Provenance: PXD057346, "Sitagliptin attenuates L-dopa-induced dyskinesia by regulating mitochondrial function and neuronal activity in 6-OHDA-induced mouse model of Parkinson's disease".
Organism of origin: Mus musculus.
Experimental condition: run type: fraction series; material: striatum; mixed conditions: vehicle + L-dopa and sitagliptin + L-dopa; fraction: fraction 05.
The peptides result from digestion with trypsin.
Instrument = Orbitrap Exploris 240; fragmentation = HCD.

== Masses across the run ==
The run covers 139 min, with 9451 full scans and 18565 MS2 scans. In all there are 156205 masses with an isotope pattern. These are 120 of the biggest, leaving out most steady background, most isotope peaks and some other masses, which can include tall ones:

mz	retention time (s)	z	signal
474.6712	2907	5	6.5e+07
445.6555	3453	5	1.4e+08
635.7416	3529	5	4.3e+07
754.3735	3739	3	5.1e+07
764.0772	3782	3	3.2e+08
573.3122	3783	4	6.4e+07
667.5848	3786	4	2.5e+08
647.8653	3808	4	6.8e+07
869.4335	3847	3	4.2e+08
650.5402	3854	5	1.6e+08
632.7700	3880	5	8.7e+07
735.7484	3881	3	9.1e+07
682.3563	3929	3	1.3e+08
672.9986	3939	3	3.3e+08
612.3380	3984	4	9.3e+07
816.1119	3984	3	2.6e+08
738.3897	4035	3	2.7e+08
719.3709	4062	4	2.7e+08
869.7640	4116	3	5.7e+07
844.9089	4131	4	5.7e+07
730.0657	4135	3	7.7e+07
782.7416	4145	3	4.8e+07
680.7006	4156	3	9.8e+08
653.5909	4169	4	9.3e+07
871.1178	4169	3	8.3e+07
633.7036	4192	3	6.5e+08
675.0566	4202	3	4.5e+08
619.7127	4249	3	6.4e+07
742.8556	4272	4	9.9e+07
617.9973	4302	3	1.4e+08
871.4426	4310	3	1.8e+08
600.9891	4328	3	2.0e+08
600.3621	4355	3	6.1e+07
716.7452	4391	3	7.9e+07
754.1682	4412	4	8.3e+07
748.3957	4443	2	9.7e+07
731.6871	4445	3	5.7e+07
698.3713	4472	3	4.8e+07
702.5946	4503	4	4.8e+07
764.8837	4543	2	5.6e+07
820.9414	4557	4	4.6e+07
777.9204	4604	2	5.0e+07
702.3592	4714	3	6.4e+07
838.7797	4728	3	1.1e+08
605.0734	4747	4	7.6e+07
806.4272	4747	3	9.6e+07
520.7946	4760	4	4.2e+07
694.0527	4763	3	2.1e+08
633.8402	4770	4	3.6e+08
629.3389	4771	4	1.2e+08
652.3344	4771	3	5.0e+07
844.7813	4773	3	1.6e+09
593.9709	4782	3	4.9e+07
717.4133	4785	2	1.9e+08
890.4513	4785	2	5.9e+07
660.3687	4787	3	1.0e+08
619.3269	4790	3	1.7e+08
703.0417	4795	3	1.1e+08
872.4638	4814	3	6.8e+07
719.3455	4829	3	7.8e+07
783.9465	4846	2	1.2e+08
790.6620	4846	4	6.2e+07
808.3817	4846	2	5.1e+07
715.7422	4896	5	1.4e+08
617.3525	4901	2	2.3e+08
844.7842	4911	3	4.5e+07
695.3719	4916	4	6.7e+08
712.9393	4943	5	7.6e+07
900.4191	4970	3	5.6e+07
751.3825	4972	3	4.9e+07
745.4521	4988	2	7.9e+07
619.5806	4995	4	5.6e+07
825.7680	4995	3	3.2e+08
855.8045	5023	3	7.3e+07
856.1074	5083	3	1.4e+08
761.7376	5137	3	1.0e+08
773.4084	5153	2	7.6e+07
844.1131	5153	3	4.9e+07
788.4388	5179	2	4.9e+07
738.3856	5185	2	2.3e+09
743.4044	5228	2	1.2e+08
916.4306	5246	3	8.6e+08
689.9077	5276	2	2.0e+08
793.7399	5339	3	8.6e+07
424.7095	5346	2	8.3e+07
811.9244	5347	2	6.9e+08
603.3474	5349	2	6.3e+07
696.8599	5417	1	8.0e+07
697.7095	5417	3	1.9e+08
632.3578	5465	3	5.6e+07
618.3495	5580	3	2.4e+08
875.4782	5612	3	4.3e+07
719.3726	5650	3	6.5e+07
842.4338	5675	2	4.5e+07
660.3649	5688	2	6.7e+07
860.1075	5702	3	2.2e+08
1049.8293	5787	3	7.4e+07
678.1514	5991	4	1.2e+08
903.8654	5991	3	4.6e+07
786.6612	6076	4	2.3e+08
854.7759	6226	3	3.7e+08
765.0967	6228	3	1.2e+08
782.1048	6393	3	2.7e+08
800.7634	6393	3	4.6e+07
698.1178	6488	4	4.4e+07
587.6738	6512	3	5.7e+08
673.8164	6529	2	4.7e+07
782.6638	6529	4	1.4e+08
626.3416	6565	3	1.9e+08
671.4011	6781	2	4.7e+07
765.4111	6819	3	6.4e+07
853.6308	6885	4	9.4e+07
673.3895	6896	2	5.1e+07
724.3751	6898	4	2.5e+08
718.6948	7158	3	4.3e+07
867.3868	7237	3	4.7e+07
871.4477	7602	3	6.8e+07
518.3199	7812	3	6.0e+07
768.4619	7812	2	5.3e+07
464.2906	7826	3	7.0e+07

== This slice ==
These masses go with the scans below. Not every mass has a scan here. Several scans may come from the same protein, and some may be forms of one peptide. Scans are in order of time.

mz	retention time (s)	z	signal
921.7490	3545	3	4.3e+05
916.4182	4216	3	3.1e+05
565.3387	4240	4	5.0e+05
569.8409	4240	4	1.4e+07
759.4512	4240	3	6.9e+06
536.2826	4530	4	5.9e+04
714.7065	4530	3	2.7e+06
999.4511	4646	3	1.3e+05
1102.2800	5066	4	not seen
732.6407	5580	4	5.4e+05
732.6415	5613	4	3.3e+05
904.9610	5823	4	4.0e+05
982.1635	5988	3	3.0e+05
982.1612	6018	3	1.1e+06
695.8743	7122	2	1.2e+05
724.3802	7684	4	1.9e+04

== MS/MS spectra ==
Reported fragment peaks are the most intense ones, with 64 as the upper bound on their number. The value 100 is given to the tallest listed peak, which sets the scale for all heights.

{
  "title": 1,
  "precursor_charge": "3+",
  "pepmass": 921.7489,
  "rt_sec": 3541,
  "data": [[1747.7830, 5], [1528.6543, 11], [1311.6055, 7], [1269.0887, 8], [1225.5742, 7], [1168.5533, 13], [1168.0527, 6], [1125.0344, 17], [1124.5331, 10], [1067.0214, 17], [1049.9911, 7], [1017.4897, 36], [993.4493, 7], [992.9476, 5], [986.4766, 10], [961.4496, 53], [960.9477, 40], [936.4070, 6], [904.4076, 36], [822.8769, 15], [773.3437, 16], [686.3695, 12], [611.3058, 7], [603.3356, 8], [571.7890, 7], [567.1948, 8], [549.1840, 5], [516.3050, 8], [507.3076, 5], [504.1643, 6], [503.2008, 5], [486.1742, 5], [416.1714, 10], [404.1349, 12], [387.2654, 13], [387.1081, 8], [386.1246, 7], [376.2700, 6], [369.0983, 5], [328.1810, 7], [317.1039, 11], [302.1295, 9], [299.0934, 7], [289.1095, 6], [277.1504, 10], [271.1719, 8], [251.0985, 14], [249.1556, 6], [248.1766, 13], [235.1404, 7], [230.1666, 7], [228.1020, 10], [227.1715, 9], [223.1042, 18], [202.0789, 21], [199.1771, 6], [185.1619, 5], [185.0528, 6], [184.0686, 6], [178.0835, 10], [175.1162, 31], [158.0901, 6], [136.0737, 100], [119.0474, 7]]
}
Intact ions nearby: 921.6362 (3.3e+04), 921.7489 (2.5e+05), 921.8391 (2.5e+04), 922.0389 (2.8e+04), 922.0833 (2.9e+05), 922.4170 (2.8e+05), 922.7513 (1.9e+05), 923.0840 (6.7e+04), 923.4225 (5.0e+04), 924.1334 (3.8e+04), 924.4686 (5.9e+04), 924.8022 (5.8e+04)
Possible sequences:
1. YSNSDVIIYVGC(+57.02)GERGNEM(+15.99)SEVLR (confidence 90%)
Source protein: V-type proton ATPase catalytic subunit A (Atp6v1a, P50516)
Peaks accounted for:
- y1, 175.1162
- y3, 387.2654
- y4, 516.3050
- y5, 603.3356
- y8, 993.4493
- y16++, 936.4070
- y17++, 992.9476
- b2, 251.0985
- b5, 567.1948
- y1-NH3, 158.0901
- y2-NH3, 271.1719
- y6-CH4SO, 686.3695
- y9-CH4SO, 986.4766
- y16-CH4SO++, 904.4076
- y17-CH4SO++, 960.9477
- b5-H2O, 549.1840
- a2, 223.1042
- int(SNS), 289.1095
- int(NSD-H2O), 299.0934
- int(SDV), 302.1295
- int(NSD), 317.1039
- int(DVI), 328.1810
- int(SNSD), 404.1349
- int(NSDV), 416.1714
- Y immonium, 136.0737
- y17-CH4SO++ isotope, 961.4496

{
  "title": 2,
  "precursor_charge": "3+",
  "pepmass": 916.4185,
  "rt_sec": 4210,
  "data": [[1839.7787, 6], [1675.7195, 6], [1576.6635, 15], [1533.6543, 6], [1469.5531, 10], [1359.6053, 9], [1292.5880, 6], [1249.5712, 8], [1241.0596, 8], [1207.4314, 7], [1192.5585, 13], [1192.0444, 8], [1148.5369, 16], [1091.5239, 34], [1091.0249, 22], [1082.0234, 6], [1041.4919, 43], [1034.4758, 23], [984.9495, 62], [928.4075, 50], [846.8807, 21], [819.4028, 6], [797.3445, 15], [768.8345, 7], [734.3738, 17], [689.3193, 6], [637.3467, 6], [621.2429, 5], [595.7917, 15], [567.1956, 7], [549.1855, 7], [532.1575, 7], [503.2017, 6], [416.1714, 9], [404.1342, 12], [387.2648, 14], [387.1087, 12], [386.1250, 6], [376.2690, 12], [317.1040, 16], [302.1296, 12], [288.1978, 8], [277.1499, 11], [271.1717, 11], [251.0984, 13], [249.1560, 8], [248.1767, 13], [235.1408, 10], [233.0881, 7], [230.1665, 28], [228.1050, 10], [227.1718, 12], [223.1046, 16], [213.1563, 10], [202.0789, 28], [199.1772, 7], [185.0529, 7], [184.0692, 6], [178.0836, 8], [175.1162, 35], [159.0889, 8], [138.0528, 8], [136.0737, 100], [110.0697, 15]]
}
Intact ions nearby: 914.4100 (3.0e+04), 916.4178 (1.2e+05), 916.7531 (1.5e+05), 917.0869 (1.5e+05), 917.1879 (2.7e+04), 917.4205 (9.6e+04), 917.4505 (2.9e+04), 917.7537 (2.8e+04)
Relative to scan 1, the neutral mass is about 15.99 Da lighter. Shared peaks include scan 1's b2, b5, y1 and y3. Shifted by that mass, divided by the ion's charge: that scan's y16++ to 928.4075, y17++ to 984.9495.
Possible sequences:
1. YSNSDVIIYVGC(+57.02)GERGNEMSEVLR (confidence 99%)
Source protein: V-type proton ATPase catalytic subunit A (Atp6v1a, P50516)
Peaks accounted for:
- y1, 175.1162
- y2, 288.1978
- y3, 387.2648
- y6, 734.3738
- y9, 1034.4758
- y10++, 595.7917
- y13++, 768.8345
- y14++, 797.3445
- y15++, 846.8807
- y16++, 928.4075
- y17++, 984.9495
- y18++, 1041.4919
- y19++, 1091.0249
- y20++, 1148.5369
- y21++, 1192.0444
- y23++, 1292.5880
- b2, 251.0984
- b5, 567.1956
- y2-NH3, 271.1717
- y12-NH3, 1359.6053
- y14-NH3, 1576.6635
- y15-NH3, 1675.7195
- y19-H2O++, 1082.0234
- b2-H2O, 233.0881
- b5-H2O, 549.1855
- a2, 223.1046
- int(SN-H2O), 184.0692
- int(II-CO), 199.1772
- int(SN), 202.0789
- int(VI), 213.1563
- int(II), 227.1718
- int(IY-CO), 249.1560
- int(IY), 277.1499
- int(SDV), 302.1296
- int(NSD), 317.1040
- int(SNSD), 404.1342
- int(NSDV), 416.1714
- Y immonium, 136.0737
- y19++ isotope, 1091.5239

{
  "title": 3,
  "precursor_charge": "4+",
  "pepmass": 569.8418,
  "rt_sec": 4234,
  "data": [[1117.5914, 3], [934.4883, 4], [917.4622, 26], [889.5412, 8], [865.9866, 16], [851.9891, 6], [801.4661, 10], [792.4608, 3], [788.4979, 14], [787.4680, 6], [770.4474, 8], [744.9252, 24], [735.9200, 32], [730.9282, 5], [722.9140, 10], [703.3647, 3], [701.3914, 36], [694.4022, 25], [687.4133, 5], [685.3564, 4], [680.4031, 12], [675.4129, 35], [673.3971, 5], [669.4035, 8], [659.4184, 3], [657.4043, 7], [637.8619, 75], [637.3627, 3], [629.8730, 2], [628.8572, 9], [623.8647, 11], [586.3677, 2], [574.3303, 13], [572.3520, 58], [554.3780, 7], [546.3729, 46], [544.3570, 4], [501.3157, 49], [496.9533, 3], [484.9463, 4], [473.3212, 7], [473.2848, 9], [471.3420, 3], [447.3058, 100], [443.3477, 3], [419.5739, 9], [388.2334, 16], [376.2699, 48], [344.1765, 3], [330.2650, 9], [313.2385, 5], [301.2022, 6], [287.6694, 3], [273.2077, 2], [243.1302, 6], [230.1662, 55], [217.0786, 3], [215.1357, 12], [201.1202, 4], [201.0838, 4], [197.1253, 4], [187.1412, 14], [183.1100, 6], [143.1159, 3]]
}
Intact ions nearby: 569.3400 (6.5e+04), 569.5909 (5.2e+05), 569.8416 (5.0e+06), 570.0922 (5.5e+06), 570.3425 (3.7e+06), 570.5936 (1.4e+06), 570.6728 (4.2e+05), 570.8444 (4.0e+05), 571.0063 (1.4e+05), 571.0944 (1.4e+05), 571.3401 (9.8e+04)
Possible sequences:
1. (+229.16)-ASLAETDK(+229.16)ITLEVAK(+229.16) (confidence 99%)
Source protein: V-type proton ATPase catalytic subunit A (Atp6v1a, P50516)
Peaks accounted for:
- y1, 376.2699
- y2, 447.3058
- y3, 546.3729
- y4, 675.4129
- y5, 788.4979
- y6, 889.5412
- b1, 301.2022
- b2, 388.2334
- b3, 501.3157
- b4, 572.3520
- b5, 701.3914
- b7, 917.4622
- b8++, 637.8619
- b9++, 694.4022
- b10++, 744.9252
- b11++, 801.4661
- b12++, 865.9866
- y4-H2O, 657.4043
- b8-H2O++, 628.8572
- b10-H2O++, 735.9200
- b11-H2O++, 792.4608
- a1, 273.2077
- a3, 473.3212
- a4, 544.3570
- a5, 673.3971
- int(SL-H2O), 183.1100
- int(IT-CO), 187.1412
- int(IT-H2O), 197.1253
- int(AE), 201.0838
- int(SL), 201.1202
- int(IT), 215.1357
- int(TD), 217.0786
- int(LE), 243.1302
- int(TLE), 344.1765
- int(K(+229.16)I-CO), 443.3477
- int(K(+229.16)I), 471.3420
- int(DK(+229.16)), 473.2848
- int(TDK(+229.16)), 574.3303
- int(DK(+229.16)I), 586.3677
- int(TDK(+229.16)I), 687.4133
- intact tag, 230.1662

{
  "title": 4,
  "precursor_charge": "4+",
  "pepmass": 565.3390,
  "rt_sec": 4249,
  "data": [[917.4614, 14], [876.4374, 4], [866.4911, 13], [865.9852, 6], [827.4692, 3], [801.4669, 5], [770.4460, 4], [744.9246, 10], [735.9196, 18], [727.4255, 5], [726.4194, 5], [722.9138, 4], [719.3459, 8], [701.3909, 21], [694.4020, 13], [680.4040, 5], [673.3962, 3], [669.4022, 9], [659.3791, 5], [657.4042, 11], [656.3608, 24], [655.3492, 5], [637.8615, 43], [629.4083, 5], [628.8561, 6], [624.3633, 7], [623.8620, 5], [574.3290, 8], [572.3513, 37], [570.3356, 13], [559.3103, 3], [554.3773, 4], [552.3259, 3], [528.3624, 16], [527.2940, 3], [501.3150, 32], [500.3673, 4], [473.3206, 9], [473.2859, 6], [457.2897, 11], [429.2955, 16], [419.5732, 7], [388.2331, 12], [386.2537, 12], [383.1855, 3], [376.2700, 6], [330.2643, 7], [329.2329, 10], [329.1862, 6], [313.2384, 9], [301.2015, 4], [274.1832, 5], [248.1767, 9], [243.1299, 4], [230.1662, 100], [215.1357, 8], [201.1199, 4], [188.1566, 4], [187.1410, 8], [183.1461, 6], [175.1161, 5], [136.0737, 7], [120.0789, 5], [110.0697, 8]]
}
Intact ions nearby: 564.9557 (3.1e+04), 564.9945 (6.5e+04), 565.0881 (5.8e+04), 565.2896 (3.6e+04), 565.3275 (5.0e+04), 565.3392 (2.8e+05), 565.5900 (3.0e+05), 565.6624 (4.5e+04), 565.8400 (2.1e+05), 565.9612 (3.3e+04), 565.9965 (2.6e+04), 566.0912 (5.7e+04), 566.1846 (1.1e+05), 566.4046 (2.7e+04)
Possible sequences: no reliable match

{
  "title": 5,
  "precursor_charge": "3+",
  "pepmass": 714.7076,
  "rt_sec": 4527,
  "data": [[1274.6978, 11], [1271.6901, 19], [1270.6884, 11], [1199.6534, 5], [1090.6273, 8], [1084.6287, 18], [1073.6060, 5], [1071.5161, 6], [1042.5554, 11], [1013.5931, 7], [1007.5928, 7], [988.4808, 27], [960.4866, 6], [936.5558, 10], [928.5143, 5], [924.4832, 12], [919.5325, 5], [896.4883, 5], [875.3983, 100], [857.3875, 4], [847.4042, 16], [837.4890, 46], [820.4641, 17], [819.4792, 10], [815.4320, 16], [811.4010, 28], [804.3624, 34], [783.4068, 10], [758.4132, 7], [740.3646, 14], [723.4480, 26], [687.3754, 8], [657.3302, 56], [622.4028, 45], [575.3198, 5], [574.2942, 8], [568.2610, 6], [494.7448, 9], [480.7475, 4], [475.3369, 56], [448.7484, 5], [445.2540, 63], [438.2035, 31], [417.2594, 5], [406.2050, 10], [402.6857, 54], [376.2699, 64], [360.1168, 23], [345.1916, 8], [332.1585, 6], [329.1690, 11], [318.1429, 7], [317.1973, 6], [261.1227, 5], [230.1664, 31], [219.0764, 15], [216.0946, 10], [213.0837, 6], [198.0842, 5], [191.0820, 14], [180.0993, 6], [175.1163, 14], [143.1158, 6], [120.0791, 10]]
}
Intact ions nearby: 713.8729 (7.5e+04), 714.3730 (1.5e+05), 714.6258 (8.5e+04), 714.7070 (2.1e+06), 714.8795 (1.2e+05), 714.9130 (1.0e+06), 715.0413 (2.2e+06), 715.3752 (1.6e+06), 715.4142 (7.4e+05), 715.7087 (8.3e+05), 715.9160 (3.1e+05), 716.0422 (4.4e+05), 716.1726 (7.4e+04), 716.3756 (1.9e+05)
Possible sequences:
1. (+229.16)-SQPDM(+15.99)AIM(+15.99)AVNTFVK(+229.16) (confidence 99%)
Source protein: AP-1 complex subunit beta-1 (Ap1b1, O35643)
Peaks accounted for:
- y1, 376.2699
- y2, 475.3369
- y3, 622.4028
- y4, 723.4480
- y5, 837.4890
- y6, 936.5558
- y7, 1007.5928
- b1, 317.1973
- b2, 445.2540
- b4, 657.3302
- b5, 804.3624
- b6, 875.3983
- b7, 988.4808
- y5-H2O, 819.4792
- y5-NH3, 820.4641
- y6-NH3, 919.5325
- y8-CH4SO, 1090.6273
- b5-CH4SO, 740.3646
- b6-CH4SO, 811.4010
- b6-H2O, 857.3875
- b7-CH4SO, 924.4832
- b8-CH4SO, 1071.5161
- a2, 417.2594
- a6, 847.4042
- a7, 960.4866
- int(M(+15.99)A-CO), 191.0820
- int(NT-H2O), 198.0842
- int(PD), 213.0837
- int(NT), 216.0946
- int(M(+15.99)A), 219.0764
- int(IM(+15.99)), 261.1227
- int(M(+15.99)AV), 318.1429
- int(M(+15.99)AI), 332.1585
- int(PDM(+15.99)), 360.1168
- F immonium, 120.0791
- intact tag, 230.1664

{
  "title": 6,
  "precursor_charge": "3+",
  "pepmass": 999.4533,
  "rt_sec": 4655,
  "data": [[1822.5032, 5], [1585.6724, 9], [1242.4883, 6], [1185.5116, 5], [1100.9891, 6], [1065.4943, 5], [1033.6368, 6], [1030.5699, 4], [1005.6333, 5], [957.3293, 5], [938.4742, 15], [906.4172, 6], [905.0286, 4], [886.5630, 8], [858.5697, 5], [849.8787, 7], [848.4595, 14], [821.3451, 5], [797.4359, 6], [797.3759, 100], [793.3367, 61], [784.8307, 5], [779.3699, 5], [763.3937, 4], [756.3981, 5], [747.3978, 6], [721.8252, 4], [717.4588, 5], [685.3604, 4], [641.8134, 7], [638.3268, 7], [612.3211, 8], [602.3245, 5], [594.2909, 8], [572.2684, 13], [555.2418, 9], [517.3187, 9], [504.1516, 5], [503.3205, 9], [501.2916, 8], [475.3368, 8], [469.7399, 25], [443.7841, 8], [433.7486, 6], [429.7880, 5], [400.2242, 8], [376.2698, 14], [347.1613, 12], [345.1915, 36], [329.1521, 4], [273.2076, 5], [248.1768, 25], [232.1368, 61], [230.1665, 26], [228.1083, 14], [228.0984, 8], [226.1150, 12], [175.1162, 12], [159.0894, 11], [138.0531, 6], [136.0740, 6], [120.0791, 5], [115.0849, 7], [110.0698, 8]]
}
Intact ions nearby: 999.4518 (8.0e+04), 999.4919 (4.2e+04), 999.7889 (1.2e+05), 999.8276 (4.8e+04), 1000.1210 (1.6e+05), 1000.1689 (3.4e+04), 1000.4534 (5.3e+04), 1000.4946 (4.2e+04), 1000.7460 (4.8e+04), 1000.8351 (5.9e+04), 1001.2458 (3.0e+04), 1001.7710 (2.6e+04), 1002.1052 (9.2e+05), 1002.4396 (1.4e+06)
Possible sequences:
1. (+229.16)-N(+0.98)RQPPDSGPMC(+57.02)DLLWSDPQPQN(+0.98)GR (confidence 90%)
Source protein: Serine/threonine-protein phosphatase 5 (Ppp5c, Q60676)
Peaks accounted for:
- y1, 175.1162
- y2, 232.1368
- y3, 347.1613
- y5, 572.2684
- y7, 797.3759
- y10, 1185.5116
- b1, 345.1915
- b2, 501.2916
- b6, 938.4742
- b6++, 469.7399
- b12, 1585.6724
- b12++, 793.3367
- b13++, 849.8787
- b14++, 906.4172
- y3-H2O, 329.1521
- y5-NH3, 555.2418
- b3-NH3, 612.3211
- b8-NH3, 1065.4943
- b12-NH3++, 784.8307
- int(QP), 226.1150
- int(PMC(+57.02)D), 504.1516
- W immonium, 159.0894
- intact tag, 230.1665

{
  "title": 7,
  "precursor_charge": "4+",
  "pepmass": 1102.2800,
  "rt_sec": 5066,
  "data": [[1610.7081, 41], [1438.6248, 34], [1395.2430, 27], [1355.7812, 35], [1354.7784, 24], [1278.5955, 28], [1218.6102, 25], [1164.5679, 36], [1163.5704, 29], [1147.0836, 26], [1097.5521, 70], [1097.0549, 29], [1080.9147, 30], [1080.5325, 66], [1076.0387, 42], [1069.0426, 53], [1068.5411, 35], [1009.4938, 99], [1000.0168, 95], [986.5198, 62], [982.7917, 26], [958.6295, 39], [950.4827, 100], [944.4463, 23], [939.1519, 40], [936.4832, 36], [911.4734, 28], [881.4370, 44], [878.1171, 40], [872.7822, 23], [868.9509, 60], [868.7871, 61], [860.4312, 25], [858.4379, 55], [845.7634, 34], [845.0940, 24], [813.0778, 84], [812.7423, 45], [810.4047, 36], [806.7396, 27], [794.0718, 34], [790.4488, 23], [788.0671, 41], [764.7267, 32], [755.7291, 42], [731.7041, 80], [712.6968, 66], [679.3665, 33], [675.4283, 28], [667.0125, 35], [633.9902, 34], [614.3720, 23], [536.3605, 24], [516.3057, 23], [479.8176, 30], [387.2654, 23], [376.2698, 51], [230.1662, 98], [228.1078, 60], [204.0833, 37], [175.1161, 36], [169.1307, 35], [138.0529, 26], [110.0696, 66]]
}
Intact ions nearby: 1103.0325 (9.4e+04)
Possible sequences:
1. (+229.16)-IRDEDK(+229.16)ESTFGYVHGVSGPVVTAC(+57.02)DM(+15.99)AGAAMYELVR isolated at M+1 (confidence 95%)
Source protein: V-type proton ATPase catalytic subunit A (Atp6v1a, P50516)
Peaks accounted for:
- y1, 175.1161
- y3, 387.2654
- y4, 516.3057
- y5, 679.3665
- y6, 810.4047
- y7, 881.4370
- y9, 1009.4938
- y10, 1080.5325
- b3, 614.3720
- b5, 858.4379
- b11++, 868.9509
- b12++, 950.4827
- b12+++, 633.9902
- b13++, 1000.0168
- b13+++, 667.0125
- b14++, 1068.5411
- b14+++, 712.6968
- b15++, 1097.0549
- b15+++, 731.7041
- b16+++, 764.7267
- b18++, 1218.6102
- b18+++, 812.7423
- b19+++, 845.0940
- b20+++, 878.1171
- y11-CH4SO, 1163.5704
- y12-CH4SO, 1278.5955
- y13-CH4SO, 1438.6248
- y15-CH4SO, 1610.7081
- b11-NH3++, 860.4312
- H immonium, 110.0696
- intact tag, 230.1662
- b18+++ isotope, 813.0778
- b14++ isotope, 1069.0426
- b15++ isotope, 1097.5521
- y11-CH4SO isotope, 1164.5679

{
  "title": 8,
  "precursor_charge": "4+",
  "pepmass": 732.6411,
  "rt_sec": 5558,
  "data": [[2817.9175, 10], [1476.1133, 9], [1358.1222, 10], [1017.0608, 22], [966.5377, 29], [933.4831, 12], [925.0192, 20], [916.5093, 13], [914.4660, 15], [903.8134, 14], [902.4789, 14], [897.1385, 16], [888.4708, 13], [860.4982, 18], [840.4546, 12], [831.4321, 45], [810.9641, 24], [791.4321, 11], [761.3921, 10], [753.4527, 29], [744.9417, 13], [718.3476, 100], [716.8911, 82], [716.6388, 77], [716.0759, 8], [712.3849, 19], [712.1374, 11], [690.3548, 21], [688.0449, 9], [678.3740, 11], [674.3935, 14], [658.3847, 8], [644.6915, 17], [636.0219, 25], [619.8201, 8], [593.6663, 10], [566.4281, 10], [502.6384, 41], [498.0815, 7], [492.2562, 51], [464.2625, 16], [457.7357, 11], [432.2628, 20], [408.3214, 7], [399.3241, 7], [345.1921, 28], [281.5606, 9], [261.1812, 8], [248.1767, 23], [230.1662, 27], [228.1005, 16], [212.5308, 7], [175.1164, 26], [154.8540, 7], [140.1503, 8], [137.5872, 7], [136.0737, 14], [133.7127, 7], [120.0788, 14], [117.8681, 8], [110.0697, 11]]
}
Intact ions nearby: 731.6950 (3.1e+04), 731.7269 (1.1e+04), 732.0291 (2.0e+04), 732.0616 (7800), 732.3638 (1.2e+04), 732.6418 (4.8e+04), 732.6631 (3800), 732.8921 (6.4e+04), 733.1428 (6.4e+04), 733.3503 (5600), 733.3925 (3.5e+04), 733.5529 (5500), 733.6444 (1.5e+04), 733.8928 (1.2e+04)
Possible sequences:
1. (+229.16)-DFPELTM(+15.99)EVDGK(+229.16)VESIMK(+229.16)R (confidence 99%)
Source protein: V-type proton ATPase catalytic subunit A (Atp6v1a, P50516)
Peaks accounted for:
- y1, 175.1164
- y5++, 432.2628
- y9++, 753.4527
- y9+++, 502.6384
- y10++, 810.9641
- y11++, 860.4982
- y12++, 925.0192
- b1, 345.1921
- b2, 492.2562
- b4, 718.3476
- b5, 831.4321
- y9-NH3++, 744.9417
- y12-NH3++, 916.5093
- b6-H2O, 914.4660
- a2, 464.2625
- a4, 690.3548
- precursor-CH4SO++++, 716.6388
- F immonium, 120.0788
- intact tag, 230.1662
- precursor-CH4SO++++ isotope, 716.8911

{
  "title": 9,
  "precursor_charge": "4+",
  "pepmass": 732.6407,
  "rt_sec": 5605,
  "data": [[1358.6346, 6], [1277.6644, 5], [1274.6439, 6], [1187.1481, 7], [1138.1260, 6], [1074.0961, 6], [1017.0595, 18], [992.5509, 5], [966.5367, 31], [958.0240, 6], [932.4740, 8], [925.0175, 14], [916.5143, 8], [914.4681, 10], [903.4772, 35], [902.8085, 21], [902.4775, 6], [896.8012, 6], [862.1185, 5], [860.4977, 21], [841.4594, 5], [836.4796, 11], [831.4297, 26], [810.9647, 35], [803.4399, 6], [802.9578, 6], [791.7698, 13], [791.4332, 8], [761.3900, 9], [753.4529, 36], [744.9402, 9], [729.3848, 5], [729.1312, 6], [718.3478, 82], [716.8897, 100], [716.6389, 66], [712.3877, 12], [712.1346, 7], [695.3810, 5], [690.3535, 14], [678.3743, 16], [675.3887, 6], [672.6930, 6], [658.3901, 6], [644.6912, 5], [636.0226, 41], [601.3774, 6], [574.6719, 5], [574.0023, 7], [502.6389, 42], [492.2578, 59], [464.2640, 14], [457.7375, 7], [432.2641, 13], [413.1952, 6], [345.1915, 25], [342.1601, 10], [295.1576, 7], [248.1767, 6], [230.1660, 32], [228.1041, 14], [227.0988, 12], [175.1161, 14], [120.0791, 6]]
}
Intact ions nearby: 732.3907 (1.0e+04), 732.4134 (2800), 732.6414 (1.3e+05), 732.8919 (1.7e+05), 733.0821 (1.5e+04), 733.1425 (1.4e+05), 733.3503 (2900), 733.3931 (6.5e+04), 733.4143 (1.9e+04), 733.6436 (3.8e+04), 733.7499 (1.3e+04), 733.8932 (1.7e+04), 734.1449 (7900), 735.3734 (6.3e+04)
Same precursor as scan 8. Recurring here: scan 8's b5, y1, y5++, y9++, y9+++, y10++, y11++ and y12++.
Possible sequences:
1. (+229.16)-DFPELTM(+15.99)EVDGK(+229.16)VESIMK(+229.16)R (confidence 99%)
Source protein: V-type proton ATPase catalytic subunit A (Atp6v1a, P50516)
Peaks accounted for:
- y1, 175.1161
- y5++, 432.2641
- y6, 992.5509
- y9++, 753.4529
- y9+++, 502.6389
- y10++, 810.9647
- y11++, 860.4977
- y11+++, 574.0023
- y12++, 925.0175
- b1, 345.1915
- b2, 492.2578
- b4, 718.3478
- b5, 831.4297
- b6, 932.4740
- y9-NH3++, 744.9402
- y12-NH3++, 916.5143
- b6-H2O, 914.4681
- a2, 464.2640
- a4, 690.3535
- a5, 803.4399
- precursor-CH4SO++++, 716.6389
- F immonium, 120.0791
- intact tag, 230.1660
- precursor-CH4SO++++ isotope, 716.8897

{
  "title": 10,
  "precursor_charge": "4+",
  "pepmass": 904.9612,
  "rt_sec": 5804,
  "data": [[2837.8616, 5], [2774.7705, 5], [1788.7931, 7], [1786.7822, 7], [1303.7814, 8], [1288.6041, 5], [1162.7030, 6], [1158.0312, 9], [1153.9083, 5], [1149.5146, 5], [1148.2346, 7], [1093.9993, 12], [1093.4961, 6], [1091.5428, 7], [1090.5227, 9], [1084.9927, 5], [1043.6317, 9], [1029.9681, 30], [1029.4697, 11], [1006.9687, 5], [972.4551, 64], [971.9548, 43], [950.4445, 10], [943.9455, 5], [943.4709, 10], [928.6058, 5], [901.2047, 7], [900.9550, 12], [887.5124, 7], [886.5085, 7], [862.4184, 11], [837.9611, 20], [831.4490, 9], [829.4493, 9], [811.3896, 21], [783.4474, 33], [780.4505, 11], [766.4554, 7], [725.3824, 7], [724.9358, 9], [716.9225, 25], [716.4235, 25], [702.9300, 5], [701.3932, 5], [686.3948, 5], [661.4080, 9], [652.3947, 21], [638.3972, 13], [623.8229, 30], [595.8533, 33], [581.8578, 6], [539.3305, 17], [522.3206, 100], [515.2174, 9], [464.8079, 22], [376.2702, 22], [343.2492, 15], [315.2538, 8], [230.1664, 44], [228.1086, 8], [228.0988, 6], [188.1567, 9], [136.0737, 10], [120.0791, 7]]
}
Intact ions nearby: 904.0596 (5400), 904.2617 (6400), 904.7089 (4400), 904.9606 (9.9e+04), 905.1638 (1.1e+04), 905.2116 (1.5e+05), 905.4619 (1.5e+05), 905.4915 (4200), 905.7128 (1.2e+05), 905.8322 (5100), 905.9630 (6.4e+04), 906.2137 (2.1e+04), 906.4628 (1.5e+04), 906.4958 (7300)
Possible sequences:
1. (+229.16)-LIK(+229.16)DDFLQQN(+0.98)GYTPYDRFC(+57.02)PFYK(+229.16) (confidence 98%)
Source protein: V-type proton ATPase catalytic subunit A (Atp6v1a, P50516)
Peaks accounted for:
- y1, 376.2702
- y2, 539.3305
- y3, 686.3948
- y4, 783.4474
- y5, 943.4709
- y7++, 623.8229
- y10++, 811.3896
- y13++, 971.9548
- y14++, 1029.4697
- y15++, 1093.4961
- b1, 343.2492
- b4, 928.6058
- b4++, 464.8079
- b5, 1043.6317
- b5++, 522.3206
- b6++, 595.8533
- b7, 1303.7814
- b7++, 652.3947
- b8++, 716.4235
- b9++, 780.4505
- b10++, 837.9611
- y15-NH3++, 1084.9927
- b10-NH3++, 829.4493
- a1, 315.2538
- int(IK(+229.16)DD), 701.3932
- F immonium, 120.0791
- Y immonium, 136.0737
- intact tag, 230.1664
- b8++ isotope, 716.9225
- y13++ isotope, 972.4551
- y15++ isotope, 1093.9993

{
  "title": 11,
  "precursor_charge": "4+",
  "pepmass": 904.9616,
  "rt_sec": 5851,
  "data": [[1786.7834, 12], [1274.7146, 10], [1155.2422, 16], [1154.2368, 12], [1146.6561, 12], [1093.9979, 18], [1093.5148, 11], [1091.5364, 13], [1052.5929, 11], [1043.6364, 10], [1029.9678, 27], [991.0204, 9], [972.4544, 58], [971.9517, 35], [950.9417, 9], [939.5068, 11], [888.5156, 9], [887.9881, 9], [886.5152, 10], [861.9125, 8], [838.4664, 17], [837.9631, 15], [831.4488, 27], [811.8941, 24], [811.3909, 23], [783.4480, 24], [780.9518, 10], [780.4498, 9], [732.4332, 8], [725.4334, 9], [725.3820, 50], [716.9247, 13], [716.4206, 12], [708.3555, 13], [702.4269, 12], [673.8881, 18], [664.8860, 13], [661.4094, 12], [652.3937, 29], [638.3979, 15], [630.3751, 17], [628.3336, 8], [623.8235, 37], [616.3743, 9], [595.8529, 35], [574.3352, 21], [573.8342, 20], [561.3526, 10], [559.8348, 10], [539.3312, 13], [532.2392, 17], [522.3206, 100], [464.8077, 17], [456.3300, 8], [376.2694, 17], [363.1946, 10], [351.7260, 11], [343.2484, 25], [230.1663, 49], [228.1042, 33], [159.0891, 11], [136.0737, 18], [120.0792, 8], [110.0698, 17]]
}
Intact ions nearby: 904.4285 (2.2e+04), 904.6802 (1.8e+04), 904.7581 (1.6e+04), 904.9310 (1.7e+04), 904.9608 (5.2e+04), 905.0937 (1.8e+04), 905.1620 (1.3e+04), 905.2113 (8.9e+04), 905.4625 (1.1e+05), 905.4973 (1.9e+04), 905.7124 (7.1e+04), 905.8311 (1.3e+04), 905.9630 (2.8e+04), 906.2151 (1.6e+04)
The same precursor as scan 10. Recurring here: that scan's b9++, b10++, y1, y2, y4, y7++, y10++ and y13++.
Possible sequences:
1. (+229.16)-LIK(+229.16)DDFLQQN(+0.98)GYTPYDRFC(+57.02)PFYK(+229.16) (confidence 98%)
Source protein: V-type proton ATPase catalytic subunit A (Atp6v1a, P50516)
Peaks accounted for:
- y1, 376.2694
- y2, 539.3312
- y4, 783.4480
- y7++, 623.8235
- y10++, 811.3909
- y11++, 861.9125
- y13++, 971.9517
- b1, 343.2484
- b2, 456.3300
- b4++, 464.8077
- b5, 1043.6364
- b5++, 522.3206
- b6++, 595.8529
- b7++, 652.3937
- b8++, 716.4206
- b9++, 780.4498
- b10++, 837.9631
- int(PYDR), 532.2392
- F immonium, 120.0792
- Y immonium, 136.0737
- intact tag, 230.1663
- b8++ isotope, 716.9247
- b9++ isotope, 780.9518
- y10++ isotope, 811.8941
- b10++ isotope, 838.4664
- y13++ isotope, 972.4544

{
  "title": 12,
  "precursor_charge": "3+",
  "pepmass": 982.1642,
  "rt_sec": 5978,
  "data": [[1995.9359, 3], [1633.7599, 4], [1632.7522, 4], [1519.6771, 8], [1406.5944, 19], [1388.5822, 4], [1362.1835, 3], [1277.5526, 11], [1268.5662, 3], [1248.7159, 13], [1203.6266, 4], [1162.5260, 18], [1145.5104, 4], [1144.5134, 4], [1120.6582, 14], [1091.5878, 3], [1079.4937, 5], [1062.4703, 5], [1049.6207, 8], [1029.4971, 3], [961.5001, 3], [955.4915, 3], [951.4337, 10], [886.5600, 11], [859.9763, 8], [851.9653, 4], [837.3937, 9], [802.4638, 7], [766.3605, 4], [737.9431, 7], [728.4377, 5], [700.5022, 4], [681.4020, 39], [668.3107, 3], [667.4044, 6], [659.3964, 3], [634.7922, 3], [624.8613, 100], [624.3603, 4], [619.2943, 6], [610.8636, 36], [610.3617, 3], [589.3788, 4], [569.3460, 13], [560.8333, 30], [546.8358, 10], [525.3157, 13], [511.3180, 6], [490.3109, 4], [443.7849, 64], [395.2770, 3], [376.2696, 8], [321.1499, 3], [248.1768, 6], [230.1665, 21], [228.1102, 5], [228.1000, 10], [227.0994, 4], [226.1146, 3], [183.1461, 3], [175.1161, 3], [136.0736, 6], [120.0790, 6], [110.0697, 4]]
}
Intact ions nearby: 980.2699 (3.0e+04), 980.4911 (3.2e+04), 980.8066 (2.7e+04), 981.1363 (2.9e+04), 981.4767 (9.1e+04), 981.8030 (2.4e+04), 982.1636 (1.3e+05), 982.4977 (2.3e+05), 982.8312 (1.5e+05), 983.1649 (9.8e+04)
Possible sequences:
1. (+229.16)-IK(+229.16)ADYAQLLEDM(+15.99)QNAFRSLED (confidence 99%)
Source protein: V-type proton ATPase catalytic subunit A (Atp6v1a, P50516)
Peaks accounted for:
- y5, 619.2943
- y6, 766.3605
- y7, 837.3937
- y8, 951.4337
- y9, 1079.4937
- b2, 700.5022
- b4, 886.5600
- b4++, 443.7849
- b5, 1049.6207
- b5++, 525.3157
- b6, 1120.6582
- b6++, 560.8333
- b7, 1248.7159
- b7++, 624.8613
- b8++, 681.4020
- b9++, 737.9431
- b10++, 802.4638
- b11++, 859.9763
- y9-NH3, 1062.4703
- y10-CH4SO, 1162.5260
- y11-CH4SO, 1277.5526
- y12-CH4SO, 1406.5944
- y13-CH4SO, 1519.6771
- y14-CH4SO, 1632.7522
- F immonium, 120.0790
- Y immonium, 136.0736
- intact tag, 230.1665
- y14-CH4SO isotope, 1633.7599

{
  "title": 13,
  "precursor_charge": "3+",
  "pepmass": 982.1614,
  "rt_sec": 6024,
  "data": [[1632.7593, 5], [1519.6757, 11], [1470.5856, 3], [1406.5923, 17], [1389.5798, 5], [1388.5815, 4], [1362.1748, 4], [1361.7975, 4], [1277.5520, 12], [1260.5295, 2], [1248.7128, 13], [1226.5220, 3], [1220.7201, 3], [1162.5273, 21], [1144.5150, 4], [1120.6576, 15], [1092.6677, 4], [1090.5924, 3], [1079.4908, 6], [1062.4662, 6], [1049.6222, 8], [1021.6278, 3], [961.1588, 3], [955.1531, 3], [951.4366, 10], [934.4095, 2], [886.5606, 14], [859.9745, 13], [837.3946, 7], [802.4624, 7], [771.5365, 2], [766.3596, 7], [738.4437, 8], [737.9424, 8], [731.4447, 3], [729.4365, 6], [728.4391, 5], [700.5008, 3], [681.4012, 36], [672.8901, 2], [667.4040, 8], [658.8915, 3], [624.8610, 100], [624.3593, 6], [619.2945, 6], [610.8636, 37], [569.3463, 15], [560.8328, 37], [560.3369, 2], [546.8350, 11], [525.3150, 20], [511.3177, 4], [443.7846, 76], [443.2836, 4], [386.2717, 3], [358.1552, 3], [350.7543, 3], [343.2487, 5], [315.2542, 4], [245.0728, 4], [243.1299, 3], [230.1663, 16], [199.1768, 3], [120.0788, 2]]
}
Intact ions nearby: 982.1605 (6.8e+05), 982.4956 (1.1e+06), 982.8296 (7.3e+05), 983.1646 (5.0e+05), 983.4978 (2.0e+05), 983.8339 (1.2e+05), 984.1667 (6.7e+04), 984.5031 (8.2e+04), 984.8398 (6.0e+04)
The same precursor as scan 12. Recurring here: that scan's b9++, b10++, b11++, y5, y6, y7, y8 and y9.
Possible sequences:
1. (+229.16)-IK(+229.16)ADYAQLLEDM(+15.99)QNAFRSLED (confidence 99%)
Source protein: V-type proton ATPase catalytic subunit A (Atp6v1a, P50516)
Peaks accounted for:
- y5, 619.2945
- y6, 766.3596
- y7, 837.3946
- y8, 951.4366
- y9, 1079.4908
- y10, 1226.5220
- y12, 1470.5856
- b1, 343.2487
- b2, 700.5008
- b2++, 350.7543
- b3, 771.5365
- b3++, 386.2717
- b4, 886.5606
- b4++, 443.7846
- b5, 1049.6222
- b5++, 525.3150
- b6, 1120.6576
- b6++, 560.8328
- b7, 1248.7128
- b7++, 624.8610
- b8, 1361.7975
- b8++, 681.4012
- b9++, 737.9424
- b10++, 802.4624
- b11++, 859.9745
- y2-H2O, 245.0728
- y3-H2O, 358.1552
- y8-NH3, 934.4095
- y9-NH3, 1062.4662
- y10-CH4SO, 1162.5273
- y11-CH4SO, 1277.5520
- y12-CH4SO, 1406.5923
- y13-CH4SO, 1519.6757
- y14-CH4SO, 1632.7593
- b8-NH3++, 672.8901
- b9-NH3++, 729.4365
- a1, 315.2542
- a5, 1021.6278
- a6, 1092.6677
- a7, 1220.7201
- int(LE), 243.1299
- F immonium, 120.0788
- intact tag, 230.1663
- b9++ isotope, 738.4437

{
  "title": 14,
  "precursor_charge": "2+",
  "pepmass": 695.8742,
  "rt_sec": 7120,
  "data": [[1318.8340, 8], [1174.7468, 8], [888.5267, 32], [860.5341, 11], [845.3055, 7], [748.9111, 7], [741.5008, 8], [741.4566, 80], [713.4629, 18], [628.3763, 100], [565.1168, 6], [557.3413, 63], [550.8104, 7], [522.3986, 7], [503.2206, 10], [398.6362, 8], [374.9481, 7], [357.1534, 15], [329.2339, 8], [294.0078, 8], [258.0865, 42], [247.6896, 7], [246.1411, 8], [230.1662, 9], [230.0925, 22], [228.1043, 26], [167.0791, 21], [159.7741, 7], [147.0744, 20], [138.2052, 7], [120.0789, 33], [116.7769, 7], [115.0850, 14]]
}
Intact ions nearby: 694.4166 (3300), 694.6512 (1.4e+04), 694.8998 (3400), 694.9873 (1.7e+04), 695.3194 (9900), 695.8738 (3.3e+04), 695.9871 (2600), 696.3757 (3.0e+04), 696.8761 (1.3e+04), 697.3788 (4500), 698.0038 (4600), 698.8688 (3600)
Possible sequences:
1. (+229.16)-VLDALFPC(+57.02)VQ (confidence 99%)
Source protein: V-type proton ATPase catalytic subunit A (Atp6v1a, P50516)
Peaks accounted for:
- y1, 147.0744
- y2, 246.1411
- y4, 503.2206
- b1, 329.2339
- b3, 557.3413
- b4, 628.3763
- b5, 741.4566
- b6, 888.5267
- a5, 713.4629
- a6, 860.5341
- int(PC(+57.02)-CO), 230.0925
- int(PC(+57.02)), 258.0865
- int(PC(+57.02)V), 357.1534
- F immonium, 120.0789
- intact tag, 230.1662

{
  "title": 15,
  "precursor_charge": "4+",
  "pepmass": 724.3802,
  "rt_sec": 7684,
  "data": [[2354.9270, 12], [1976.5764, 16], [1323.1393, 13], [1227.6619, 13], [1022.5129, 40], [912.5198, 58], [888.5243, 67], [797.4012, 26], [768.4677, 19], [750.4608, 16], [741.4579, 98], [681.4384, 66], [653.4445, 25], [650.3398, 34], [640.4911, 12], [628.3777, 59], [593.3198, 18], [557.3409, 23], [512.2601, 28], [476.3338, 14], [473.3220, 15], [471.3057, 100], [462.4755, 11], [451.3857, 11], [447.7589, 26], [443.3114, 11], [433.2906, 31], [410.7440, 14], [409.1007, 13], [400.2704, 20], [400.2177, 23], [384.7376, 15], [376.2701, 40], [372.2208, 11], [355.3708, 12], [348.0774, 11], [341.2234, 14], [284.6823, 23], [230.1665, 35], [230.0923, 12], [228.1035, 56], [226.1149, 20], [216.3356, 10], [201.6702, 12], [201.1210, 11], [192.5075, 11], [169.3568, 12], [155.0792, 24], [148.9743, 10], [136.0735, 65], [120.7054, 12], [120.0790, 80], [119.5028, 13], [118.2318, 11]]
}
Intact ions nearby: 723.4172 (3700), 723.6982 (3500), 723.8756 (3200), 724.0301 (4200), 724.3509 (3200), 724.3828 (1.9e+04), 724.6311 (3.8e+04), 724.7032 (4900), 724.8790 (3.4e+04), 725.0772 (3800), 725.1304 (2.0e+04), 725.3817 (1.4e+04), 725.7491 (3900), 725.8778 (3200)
Relative to scan 14, this peptide measures about 1503.76 Da heavier. Recurring here: scan 14's b3, b4, b5 and b6.
Possible sequences:
1. (+229.16)-VLDALFPC(+57.02)VQGGTTAIPGAFGC(+57.02)GK(+229.16) (confidence 90%)
Source protein: V-type proton ATPase catalytic subunit A (Atp6v1a, P50516)
Peaks accounted for:
- y1, 376.2701
- y2, 433.2906
- y3, 593.3198
- y4, 650.3398
- y5, 797.4012
- y8, 1022.5129
- b3, 557.3409
- b4, 628.3777
- b5, 741.4579
- b6, 888.5243
- int(PGA), 226.1149
- F immonium, 120.0790
- intact tag, 230.1665

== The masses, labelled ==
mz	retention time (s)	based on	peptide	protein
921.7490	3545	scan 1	YSNSDVIIYVGC(+57.02)GERGNEM(+15.99)SEVLR	Atp6v1a
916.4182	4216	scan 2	YSNSDVIIYVGC(+57.02)GERGNEMSEVLR	Atp6v1a
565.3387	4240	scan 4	unknown	-
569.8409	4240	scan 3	(+229.16)-ASLAETDK(+229.16)ITLEVAK(+229.16)	Atp6v1a
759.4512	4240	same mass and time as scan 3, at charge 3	(+229.16)-ASLAETDK(+229.16)ITLEVAK(+229.16)	Atp6v1a
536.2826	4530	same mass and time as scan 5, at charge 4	(+229.16)-SQPDM(+15.99)AIM(+15.99)AVNTFVK(+229.16)	Ap1b1
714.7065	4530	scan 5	(+229.16)-SQPDM(+15.99)AIM(+15.99)AVNTFVK(+229.16)	Ap1b1
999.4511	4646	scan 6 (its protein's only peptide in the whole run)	(+229.16)-N(+0.98)RQPPDSGPMC(+57.02)DLLWSDPQPQN(+0.98)GR	Ppp5c (rests on one peptide)
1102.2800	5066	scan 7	(+229.16)-IRDEDK(+229.16)ESTFGYVHGVSGPVVTAC(+57.02)DM(+15.99)AGAAMYELVR isolated at M+1	Atp6v1a
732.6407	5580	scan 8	(+229.16)-DFPELTM(+15.99)EVDGK(+229.16)VESIMK(+229.16)R	Atp6v1a
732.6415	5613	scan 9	(+229.16)-DFPELTM(+15.99)EVDGK(+229.16)VESIMK(+229.16)R	Atp6v1a
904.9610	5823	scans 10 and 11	(+229.16)-LIK(+229.16)DDFLQQN(+0.98)GYTPYDRFC(+57.02)PFYK(+229.16)	Atp6v1a
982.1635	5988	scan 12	(+229.16)-IK(+229.16)ADYAQLLEDM(+15.99)QNAFRSLED	Atp6v1a
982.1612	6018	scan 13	(+229.16)-IK(+229.16)ADYAQLLEDM(+15.99)QNAFRSLED	Atp6v1a
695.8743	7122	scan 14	(+229.16)-VLDALFPC(+57.02)VQ	Atp6v1a
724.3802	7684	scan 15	(+229.16)-VLDALFPC(+57.02)VQGGTTAIPGAFGC(+57.02)GK(+229.16)	Atp6v1a

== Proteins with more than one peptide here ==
- Scans 1, 2, 3, 7, 8, 9, 10, 11, 12, 13, 14 and 15: 8 peptides of V-type proton ATPase catalytic subunit A (Atp6v1a, P50516). These scans cover residues 9-44, 233-256, 266-308, 499-536 and 597-617 of its 617 residues.